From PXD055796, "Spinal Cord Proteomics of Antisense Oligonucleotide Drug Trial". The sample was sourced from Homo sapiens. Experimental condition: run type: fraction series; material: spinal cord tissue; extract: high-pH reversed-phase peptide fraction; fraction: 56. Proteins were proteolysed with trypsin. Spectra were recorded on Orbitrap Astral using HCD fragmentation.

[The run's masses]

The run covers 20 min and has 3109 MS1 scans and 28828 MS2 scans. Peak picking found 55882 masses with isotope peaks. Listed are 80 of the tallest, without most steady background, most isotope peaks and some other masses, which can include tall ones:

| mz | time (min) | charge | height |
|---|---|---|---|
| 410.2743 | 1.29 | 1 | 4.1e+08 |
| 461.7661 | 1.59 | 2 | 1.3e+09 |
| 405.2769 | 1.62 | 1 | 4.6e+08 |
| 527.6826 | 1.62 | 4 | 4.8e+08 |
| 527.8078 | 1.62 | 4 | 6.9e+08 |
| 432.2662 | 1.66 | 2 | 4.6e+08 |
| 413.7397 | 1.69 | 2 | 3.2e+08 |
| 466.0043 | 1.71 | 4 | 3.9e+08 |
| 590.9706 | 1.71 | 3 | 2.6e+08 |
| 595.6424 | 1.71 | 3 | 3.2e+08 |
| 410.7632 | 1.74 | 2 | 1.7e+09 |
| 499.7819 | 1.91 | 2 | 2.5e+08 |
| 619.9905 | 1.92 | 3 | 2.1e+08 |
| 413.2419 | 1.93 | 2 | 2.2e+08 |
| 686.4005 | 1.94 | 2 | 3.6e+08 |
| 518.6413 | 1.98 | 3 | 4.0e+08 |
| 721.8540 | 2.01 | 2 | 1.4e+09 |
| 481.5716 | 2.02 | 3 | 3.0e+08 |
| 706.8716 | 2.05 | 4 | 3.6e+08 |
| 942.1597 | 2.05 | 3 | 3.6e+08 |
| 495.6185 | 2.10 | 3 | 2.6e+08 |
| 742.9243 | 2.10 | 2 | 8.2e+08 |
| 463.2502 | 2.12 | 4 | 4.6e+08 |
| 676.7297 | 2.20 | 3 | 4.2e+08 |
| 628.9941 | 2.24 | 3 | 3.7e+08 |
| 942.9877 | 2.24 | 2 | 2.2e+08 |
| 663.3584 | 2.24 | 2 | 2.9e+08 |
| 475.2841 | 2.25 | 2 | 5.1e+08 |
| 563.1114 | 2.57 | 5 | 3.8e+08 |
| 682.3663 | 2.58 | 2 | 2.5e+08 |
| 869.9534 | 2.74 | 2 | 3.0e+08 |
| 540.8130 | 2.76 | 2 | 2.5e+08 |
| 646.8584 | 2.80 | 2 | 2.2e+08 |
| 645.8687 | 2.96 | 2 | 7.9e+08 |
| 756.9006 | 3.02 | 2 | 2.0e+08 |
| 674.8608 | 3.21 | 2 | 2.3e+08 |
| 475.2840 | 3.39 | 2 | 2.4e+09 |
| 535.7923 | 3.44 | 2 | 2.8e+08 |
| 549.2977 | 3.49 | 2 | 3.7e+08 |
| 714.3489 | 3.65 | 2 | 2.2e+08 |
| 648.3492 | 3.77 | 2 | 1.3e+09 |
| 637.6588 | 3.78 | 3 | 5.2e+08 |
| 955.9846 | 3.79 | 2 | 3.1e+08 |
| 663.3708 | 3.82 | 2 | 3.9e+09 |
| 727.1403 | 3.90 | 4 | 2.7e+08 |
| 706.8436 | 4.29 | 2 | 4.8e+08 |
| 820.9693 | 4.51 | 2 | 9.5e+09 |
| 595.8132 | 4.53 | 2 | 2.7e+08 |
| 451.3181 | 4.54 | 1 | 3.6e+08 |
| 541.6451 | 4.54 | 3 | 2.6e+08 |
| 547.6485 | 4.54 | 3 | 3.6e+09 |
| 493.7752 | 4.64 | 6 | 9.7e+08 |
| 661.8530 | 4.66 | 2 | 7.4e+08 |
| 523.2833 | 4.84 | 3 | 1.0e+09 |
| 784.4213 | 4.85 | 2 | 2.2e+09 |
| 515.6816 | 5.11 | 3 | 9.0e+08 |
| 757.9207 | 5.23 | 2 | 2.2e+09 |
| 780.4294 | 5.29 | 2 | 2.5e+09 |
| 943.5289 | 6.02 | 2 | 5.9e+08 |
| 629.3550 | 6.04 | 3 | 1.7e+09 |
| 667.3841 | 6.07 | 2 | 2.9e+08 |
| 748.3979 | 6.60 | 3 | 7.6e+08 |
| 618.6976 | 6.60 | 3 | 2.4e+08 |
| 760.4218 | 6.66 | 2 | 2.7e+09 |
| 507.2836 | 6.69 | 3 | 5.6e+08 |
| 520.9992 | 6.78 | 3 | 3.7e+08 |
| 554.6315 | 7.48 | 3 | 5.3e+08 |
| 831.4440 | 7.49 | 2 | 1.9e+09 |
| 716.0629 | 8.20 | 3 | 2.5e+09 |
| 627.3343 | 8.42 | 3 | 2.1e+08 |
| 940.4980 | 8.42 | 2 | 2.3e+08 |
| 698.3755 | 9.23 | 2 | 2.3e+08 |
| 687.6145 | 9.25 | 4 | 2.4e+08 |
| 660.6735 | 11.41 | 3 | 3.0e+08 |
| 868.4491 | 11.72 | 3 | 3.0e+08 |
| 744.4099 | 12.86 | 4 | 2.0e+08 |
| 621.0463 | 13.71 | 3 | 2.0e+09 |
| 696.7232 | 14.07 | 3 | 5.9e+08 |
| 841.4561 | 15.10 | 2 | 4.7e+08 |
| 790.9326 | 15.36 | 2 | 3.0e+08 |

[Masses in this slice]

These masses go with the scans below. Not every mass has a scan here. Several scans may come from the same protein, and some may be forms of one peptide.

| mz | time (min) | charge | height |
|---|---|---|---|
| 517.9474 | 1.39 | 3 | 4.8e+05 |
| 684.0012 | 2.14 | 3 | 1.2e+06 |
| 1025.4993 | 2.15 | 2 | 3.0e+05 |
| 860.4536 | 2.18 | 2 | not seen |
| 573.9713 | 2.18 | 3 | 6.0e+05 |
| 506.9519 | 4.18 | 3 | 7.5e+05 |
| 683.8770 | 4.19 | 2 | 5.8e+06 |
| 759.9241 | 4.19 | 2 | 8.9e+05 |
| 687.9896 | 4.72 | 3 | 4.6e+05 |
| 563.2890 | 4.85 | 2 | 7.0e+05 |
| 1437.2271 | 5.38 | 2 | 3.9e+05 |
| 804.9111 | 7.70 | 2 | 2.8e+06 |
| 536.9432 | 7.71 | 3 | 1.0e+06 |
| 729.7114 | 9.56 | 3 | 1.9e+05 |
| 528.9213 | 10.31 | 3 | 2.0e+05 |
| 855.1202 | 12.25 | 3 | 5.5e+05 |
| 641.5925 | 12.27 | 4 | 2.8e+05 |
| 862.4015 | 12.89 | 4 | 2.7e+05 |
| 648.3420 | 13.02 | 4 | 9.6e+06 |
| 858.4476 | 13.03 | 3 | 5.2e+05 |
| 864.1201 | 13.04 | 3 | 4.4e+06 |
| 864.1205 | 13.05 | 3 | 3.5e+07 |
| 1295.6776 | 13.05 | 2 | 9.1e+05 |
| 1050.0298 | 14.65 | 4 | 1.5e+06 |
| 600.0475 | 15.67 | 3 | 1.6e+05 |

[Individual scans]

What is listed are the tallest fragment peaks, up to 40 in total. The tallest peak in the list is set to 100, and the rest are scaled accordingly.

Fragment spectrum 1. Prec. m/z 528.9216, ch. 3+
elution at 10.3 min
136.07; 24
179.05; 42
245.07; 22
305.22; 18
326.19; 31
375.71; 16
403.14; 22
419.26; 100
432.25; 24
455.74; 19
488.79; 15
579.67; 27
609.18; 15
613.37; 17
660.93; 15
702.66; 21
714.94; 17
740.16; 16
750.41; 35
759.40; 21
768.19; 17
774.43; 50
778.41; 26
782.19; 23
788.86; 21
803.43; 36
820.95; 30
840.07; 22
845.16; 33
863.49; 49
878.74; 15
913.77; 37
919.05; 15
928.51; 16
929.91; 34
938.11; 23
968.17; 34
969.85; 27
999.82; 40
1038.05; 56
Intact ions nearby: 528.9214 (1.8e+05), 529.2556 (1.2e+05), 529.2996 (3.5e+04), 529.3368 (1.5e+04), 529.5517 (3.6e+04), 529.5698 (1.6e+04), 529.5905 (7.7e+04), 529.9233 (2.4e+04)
Fragment matches:
419.26: b1
863.49: b5
179.05: y1
750.41: b4
136.07: Imm-Y
305.22: cleaved tag
609.18: y5
Ranked matches:
1. (tmtpro)-NPYALLGEDEC(cam) - very high

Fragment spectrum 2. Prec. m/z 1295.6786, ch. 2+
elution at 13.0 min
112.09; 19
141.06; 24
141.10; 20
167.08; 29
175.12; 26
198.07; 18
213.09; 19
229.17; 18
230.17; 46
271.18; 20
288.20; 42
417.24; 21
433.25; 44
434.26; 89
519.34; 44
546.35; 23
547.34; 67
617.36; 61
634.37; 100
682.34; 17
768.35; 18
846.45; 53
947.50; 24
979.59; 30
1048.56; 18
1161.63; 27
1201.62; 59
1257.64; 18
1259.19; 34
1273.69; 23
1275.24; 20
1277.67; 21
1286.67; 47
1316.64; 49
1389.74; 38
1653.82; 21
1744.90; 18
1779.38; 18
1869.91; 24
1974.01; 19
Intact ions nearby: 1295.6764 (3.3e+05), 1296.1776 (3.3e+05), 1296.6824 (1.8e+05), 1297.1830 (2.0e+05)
Fragment matches:
634.37: b3
434.26: b1
547.34: b2
617.36: y5
1201.62: y10
846.45: b5
1316.64: y11
1286.67: p-H2O^2
519.34: a2
288.20: y2
1389.74: b10
1161.63: b8
175.12: y1
947.50: b6
417.24: y3
271.18: y2-NH3
1974.01: b15
112.09: Imm-R-NH3
213.09: internal PD
Ranked matches:
1. (tmtpro)-EISPDTTLLDLQNNDISELR - very high

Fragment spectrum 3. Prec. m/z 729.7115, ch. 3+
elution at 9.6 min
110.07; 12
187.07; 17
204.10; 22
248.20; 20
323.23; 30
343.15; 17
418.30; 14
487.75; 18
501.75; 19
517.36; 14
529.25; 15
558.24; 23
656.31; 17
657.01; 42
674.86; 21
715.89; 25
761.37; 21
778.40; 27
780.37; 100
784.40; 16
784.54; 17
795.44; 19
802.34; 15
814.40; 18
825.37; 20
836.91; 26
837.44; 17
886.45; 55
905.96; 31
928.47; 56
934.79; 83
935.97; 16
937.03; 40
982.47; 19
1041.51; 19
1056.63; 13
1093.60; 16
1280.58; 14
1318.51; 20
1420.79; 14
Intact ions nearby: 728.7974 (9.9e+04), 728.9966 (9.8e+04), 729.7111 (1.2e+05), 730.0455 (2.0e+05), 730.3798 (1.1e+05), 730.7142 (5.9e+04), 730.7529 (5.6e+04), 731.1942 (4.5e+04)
Fragment matches:
780.37: b11^2
886.45: b13^2
778.40: b4
836.91: b12^2
558.24: internal PETTE
204.10: y2
761.37: y14-NH3^2
501.75: b6^2
656.31: b9-H2O^2
187.07: y2-NH3
935.97: b14^2
110.07: Imm-H
Ranked matches:
1. (tmtpro)-GTWESHPETTELVVLQG - high

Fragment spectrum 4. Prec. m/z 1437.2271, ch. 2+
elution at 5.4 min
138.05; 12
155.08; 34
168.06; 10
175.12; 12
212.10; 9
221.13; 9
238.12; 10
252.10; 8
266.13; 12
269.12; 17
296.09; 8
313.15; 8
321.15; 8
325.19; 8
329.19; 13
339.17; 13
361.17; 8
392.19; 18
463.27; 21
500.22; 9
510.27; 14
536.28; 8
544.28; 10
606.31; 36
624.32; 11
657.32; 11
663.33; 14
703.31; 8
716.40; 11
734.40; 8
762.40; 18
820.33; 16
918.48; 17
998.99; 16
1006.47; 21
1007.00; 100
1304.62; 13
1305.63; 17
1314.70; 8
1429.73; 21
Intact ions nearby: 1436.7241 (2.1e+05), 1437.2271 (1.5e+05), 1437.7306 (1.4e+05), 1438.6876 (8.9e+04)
Fragment matches: none
Ranked matches: no peptide assigned

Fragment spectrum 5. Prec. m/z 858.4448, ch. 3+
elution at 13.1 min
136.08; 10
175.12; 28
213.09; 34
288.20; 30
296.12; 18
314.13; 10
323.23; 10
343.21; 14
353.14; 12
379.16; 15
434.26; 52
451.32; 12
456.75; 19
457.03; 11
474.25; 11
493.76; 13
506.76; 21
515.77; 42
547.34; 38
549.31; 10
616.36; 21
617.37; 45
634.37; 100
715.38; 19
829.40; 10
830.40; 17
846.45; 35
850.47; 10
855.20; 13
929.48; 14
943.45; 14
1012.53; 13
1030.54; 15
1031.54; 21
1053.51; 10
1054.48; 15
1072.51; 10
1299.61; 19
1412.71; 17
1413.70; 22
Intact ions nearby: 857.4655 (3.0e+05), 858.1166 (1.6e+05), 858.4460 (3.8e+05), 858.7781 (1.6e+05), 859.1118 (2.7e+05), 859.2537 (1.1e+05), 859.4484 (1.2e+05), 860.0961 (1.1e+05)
Fragment matches: none
Ranked matches: none found

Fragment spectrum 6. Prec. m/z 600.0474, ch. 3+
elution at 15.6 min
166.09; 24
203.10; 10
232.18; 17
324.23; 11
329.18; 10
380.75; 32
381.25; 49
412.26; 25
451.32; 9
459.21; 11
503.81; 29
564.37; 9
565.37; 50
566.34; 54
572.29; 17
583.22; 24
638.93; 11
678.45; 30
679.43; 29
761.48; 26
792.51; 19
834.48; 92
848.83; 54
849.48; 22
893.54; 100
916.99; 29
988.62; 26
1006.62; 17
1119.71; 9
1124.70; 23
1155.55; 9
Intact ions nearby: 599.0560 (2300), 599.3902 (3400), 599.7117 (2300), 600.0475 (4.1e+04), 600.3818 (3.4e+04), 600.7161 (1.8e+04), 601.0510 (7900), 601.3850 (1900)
Fragment matches:
893.54: b5
566.34: y2
565.37: b2
678.45: b3
679.43: y3
988.62: b6-H2O
761.48: b4-H2O
792.51: y4
1006.62: b6
329.18: internal LTN
451.32: y1
1119.71: b7
Ranked matches:
1. (tmtpro)-FLLTNLLLDK(tmtpro) - very high

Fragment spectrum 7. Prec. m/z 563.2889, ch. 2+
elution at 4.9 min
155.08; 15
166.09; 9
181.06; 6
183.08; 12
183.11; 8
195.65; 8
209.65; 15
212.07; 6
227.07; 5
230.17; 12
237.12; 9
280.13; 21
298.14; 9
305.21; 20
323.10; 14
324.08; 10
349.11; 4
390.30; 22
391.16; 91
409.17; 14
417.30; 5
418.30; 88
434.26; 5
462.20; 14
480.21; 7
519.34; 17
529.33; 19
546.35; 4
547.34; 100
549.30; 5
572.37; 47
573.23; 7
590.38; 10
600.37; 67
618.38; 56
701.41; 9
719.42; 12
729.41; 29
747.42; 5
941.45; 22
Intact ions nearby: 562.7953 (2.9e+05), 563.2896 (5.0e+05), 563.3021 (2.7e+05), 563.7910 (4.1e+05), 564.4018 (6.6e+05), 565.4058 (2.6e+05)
Fragment matches: none
Ranked matches: no peptide assigned

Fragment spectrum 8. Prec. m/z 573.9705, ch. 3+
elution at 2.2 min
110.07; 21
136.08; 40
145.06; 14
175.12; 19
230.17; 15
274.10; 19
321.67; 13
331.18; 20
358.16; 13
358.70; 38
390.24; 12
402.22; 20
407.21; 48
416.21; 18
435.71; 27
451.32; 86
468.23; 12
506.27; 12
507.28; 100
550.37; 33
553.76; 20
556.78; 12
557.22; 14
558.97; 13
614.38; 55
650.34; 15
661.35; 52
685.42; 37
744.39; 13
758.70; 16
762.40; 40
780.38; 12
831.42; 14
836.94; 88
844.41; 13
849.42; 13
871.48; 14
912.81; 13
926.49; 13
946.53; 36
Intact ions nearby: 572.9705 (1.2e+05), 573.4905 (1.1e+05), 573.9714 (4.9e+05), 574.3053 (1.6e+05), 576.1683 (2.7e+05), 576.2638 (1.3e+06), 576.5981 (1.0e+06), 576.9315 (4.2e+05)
Fragment matches:
507.28: b2
451.32: y1
614.38: y2
661.35: b4
136.08: Imm-Y
762.40: b5
685.42: y3
274.10: internal SGE
871.48: y5
831.42: b6-H2O
145.06: internal SG
744.39: b5-H2O
849.42: b6
Ranked matches:
1. (tmtpro)-SDPGTSGEAYK(tmtpro) - very high

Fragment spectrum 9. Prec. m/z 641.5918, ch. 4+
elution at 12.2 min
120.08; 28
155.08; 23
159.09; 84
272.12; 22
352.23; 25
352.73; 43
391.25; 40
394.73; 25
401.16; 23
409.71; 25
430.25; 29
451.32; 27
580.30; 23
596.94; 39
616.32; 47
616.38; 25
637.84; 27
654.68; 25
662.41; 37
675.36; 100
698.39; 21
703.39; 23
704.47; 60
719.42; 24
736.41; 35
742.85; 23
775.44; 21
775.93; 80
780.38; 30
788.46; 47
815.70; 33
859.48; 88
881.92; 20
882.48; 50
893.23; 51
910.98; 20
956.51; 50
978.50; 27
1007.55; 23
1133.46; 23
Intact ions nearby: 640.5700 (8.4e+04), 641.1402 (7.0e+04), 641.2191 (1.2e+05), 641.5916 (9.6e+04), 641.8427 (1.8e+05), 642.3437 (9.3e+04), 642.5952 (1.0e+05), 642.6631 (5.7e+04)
Fragment matches:
675.36: b4
859.48: b6
159.09: Imm-W
704.47: y4
788.46: b5
352.73: y4^2
451.32: y1
401.16: internal AAEE
272.12: internal AAE
Ranked matches:
1. (tmtpro)-SPGELAWDAAEEAEVPGVK(tmtpro) - high

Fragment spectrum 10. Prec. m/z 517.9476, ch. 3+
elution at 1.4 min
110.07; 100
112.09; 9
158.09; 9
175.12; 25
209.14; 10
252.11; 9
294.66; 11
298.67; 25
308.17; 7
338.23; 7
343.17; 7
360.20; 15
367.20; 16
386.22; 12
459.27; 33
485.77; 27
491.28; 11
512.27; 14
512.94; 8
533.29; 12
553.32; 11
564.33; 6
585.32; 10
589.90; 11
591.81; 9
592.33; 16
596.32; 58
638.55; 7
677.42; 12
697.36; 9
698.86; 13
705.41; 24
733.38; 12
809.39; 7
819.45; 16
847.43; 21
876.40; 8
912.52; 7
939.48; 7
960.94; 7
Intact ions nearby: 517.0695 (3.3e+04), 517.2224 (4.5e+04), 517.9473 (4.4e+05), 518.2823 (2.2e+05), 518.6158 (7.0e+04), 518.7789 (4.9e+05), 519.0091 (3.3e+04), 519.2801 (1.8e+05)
Fragment matches:
110.07: Imm-H
596.32: y5
459.27: y4
298.67: y5^2
175.12: y1
705.41: b4
847.43: y7
592.33: b3
367.20: y6^2
819.45: b5
360.20: y3
512.27: p-NH3^3
733.38: y6
677.42: a4
491.28: b2
112.09: Imm-R-NH3
158.09: y1-NH3
252.11: internal NH
939.48: b6-NH3
343.17: y3-NH3
564.33: a3
Ranked matches:
1. (tmtpro)-GETLNHHVNAR - very high

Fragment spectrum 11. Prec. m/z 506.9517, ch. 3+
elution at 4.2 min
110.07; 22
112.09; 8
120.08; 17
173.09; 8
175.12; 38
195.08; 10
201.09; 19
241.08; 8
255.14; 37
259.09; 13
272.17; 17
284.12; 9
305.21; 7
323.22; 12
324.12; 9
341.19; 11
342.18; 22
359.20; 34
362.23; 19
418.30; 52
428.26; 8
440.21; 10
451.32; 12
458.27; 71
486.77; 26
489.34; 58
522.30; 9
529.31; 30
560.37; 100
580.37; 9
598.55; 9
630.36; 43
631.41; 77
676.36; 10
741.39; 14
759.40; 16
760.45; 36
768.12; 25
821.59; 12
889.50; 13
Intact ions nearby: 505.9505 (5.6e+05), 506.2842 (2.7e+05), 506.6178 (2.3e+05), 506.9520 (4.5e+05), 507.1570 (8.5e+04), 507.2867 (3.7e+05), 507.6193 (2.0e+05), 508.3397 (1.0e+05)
Fragment matches:
560.37: b3
631.41: b4
458.27: y4
489.34: b2
418.30: b1
630.36: y6
175.12: y1
255.14: y2-NH3
760.45: b5
359.20: y3
529.31: y5
342.18: y3-NH3
201.09: internal AE
272.17: y2
759.40: y7
741.39: y7-H2O
259.09: internal EE
889.50: b6
341.19: y3-H2O
241.08: internal EE-H2O
112.09: Imm-R-NH3
173.09: internal TA
305.21: cleaved tag
Ranked matches:
1. (tmtpro)-LAAAEETAVSPR - very high

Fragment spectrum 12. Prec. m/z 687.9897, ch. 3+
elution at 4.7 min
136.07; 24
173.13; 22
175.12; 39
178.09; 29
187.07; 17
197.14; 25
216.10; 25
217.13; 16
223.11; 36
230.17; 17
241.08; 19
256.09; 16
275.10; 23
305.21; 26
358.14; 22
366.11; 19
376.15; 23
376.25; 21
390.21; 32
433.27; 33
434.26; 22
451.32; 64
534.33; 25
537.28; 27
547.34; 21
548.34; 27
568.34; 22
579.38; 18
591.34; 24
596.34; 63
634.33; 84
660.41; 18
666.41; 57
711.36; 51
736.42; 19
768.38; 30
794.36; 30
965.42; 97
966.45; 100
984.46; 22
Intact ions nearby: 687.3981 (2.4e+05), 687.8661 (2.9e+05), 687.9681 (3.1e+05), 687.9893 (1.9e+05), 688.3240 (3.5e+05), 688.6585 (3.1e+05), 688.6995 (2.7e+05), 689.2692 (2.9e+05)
Fragment matches:
966.45: b7-H2O
965.42: y8
634.33: y5
596.34: b3
711.36: b4
175.12: y1
433.27: b2
390.21: y3
794.36: y6
768.38: b5
537.28: y4
305.21: cleaved tag
216.10: internal SQ
136.07: Imm-Y
568.34: a3
984.46: b7
376.25: b1
187.07: internal GE
Ranked matches:
1. (tmtpro)-AGYDGESIGNC(cam)PFSQR - very high

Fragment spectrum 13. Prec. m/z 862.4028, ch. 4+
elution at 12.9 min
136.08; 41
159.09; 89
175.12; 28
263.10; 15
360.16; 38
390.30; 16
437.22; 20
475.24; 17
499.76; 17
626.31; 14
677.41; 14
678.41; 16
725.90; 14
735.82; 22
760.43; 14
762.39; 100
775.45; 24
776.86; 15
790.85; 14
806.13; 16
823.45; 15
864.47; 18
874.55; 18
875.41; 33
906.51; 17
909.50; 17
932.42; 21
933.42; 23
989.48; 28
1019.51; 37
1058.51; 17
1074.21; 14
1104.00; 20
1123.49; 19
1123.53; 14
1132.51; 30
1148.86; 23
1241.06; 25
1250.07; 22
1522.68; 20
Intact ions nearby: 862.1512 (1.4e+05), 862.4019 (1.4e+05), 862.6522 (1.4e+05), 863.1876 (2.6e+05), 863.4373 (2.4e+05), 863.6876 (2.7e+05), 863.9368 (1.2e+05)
Fragment matches:
762.39: b4
159.09: Imm-W
136.08: Imm-Y
1019.51: b6
175.12: y1
933.42: y23^3
1148.86: p^3
932.42: y15^2
1123.49: y19-NH3^2
390.30: a1
1123.53: y9
Ranked matches:
1. (tmtpro)-LNDDWAYGNDLDARPWDFQAEEC(cam)ALR with an M+2 precursor - low

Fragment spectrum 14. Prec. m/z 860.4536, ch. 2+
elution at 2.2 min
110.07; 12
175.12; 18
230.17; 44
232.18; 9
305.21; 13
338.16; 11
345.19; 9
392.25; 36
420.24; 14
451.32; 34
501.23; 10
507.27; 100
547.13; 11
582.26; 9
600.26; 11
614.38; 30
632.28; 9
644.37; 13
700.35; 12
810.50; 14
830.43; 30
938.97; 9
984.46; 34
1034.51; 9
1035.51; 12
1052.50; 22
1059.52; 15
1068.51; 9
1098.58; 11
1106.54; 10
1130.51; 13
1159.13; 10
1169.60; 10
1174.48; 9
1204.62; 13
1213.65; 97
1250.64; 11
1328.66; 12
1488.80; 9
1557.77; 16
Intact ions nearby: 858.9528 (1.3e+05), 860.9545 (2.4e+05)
Same neutral mass as scan 8, at another charge and at about the same time. Recurring here: scan 8's b2, y1 and y2.
Fragment matches:
507.27: b2
1213.65: y9
392.25: b1
451.32: y1
614.38: y2
305.21: cleaved tag
1035.51: b8
1328.66: y10
1098.58: y8-H2O
1106.54: b9
Ranked matches:
1. (tmtpro)-SDPGTSGEAYK(tmtpro) - very high

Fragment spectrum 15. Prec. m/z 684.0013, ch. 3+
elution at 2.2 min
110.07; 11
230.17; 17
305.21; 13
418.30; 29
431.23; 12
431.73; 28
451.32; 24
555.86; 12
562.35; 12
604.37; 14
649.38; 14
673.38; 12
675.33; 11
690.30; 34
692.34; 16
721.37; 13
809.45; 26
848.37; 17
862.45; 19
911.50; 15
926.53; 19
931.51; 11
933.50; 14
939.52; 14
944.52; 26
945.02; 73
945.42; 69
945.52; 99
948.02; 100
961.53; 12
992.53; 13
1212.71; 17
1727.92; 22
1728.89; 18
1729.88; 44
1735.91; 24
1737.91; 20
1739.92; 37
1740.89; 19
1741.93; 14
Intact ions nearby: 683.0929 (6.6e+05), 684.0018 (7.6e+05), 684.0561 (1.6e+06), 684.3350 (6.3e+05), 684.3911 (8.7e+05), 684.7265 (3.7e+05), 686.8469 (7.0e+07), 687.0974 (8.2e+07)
Fragment matches:
945.42: y10
690.30: y7
418.30: b1
862.45: b6
848.37: y9
604.37: b3
933.50: b7
305.21: cleaved tag
673.38: b4-H2O
Ranked matches:
1. (tmtpro)-IEGSNGAATPSAPC(cam)GSGGR - high

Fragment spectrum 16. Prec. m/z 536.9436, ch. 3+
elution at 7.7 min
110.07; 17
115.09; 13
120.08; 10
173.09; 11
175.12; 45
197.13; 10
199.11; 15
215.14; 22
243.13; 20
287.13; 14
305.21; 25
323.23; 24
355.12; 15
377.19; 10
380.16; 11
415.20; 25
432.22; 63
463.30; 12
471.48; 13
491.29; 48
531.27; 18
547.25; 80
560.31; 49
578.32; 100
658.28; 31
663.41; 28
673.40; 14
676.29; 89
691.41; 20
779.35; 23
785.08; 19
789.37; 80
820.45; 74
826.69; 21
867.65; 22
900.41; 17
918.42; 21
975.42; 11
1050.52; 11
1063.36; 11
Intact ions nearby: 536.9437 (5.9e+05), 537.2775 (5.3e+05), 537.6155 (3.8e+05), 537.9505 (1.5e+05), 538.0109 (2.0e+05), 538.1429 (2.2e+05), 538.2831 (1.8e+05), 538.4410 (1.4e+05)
Fragment matches:
578.32: b2
676.29: y5
789.37: y6
547.25: y4
820.45: b4
432.22: y3
560.31: b2-H2O
491.29: b1
175.12: y1
658.28: y5-H2O
663.41: a3
415.20: y3-NH3
305.21: cleaved tag
215.14: internal LE-CO
918.42: y7
243.13: internal LE
691.41: b3
531.27: p-NH3^3
900.41: y7-H2O
673.40: b3-H2O
287.13: y2-NH3
463.30: a1
Ranked matches:
1. (tmtpro)-WSLELEDQER - very high

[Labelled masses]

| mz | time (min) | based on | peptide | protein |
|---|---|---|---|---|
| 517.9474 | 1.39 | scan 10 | (tmtpro)-GETLNHHVNAR | RDH13 |
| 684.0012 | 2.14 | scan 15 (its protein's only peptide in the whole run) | (tmtpro)-IEGSNGAATPSAPC(cam)GSGGR | SRCIN1 (rests on one peptide) |
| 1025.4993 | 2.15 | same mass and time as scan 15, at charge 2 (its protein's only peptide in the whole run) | (tmtpro)-IEGSNGAATPSAPC(cam)GSGGR | SRCIN1 (rests on one peptide) |
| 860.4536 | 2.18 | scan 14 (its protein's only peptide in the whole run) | (tmtpro)-SDPGTSGEAYK(tmtpro) | PARL (rests on one peptide) |
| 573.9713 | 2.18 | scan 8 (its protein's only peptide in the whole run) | (tmtpro)-SDPGTSGEAYK(tmtpro) | PARL (rests on one peptide) |
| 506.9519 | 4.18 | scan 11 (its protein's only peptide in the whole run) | (tmtpro)-LAAAEETAVSPR | PAXX (rests on one peptide) |
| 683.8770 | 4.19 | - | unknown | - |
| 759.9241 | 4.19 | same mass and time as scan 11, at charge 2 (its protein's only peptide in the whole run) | (tmtpro)-LAAAEETAVSPR | PAXX (rests on one peptide) |
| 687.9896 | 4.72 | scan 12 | (tmtpro)-AGYDGESIGNC(cam)PFSQR | CLIC6 |
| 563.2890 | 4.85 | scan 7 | unknown | - |
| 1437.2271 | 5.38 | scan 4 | unknown | - |
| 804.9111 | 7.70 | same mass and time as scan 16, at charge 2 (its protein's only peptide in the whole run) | (tmtpro)-WSLELEDQER | NUP62 (rests on one peptide) |
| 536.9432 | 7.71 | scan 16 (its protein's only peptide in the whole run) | (tmtpro)-WSLELEDQER | NUP62 (rests on one peptide) |
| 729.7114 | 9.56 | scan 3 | (tmtpro)-GTWESHPETTELVVLQG | GNL1 |
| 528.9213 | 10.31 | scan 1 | (tmtpro)-NPYALLGEDEC(cam) | GNL1 |
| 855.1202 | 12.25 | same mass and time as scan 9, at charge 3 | (tmtpro)-SPGELAWDAAEEAEVPGVK(tmtpro) | CLIC6 |
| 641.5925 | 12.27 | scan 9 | (tmtpro)-SPGELAWDAAEEAEVPGVK(tmtpro) | CLIC6 |
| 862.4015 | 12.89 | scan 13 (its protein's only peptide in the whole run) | (tmtpro)-LNDDWAYGNDLDARPWDFQAEEC(cam)ALR with an M+2 precursor (uncertain) | STRIP1, if the peptide is right (rests on one peptide) |
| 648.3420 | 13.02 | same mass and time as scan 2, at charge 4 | (tmtpro)-EISPDTTLLDLQNNDISELR | BGN |
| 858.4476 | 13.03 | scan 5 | unknown | - |
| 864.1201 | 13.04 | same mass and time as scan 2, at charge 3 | (tmtpro)-EISPDTTLLDLQNNDISELR | BGN |
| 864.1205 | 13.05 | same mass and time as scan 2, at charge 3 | (tmtpro)-EISPDTTLLDLQNNDISELR | BGN |
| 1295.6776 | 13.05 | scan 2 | (tmtpro)-EISPDTTLLDLQNNDISELR | BGN |
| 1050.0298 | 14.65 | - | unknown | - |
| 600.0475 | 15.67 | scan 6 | (tmtpro)-FLLTNLLLDK(tmtpro) | RDH13 |

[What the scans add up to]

- Scans 1 and 3: 2 peptides of Guanine nucleotide-binding protein-like 1 (GNL1, P36915). These scans cover residues 528-544 and 597-607 of its 607 residues.
- Scans 6 and 10: 2 peptides of Retinol dehydrogenase 13 (RDH13, Q8NBN7). These scans cover residues 84-94 and 151-160 of its 331 residues.
- Scans 9 and 12: 2 peptides of Chloride intracellular channel protein 6 (CLIC6, Q96NY7). These scans cover residues 322-340 and 477-492 of its 704 residues.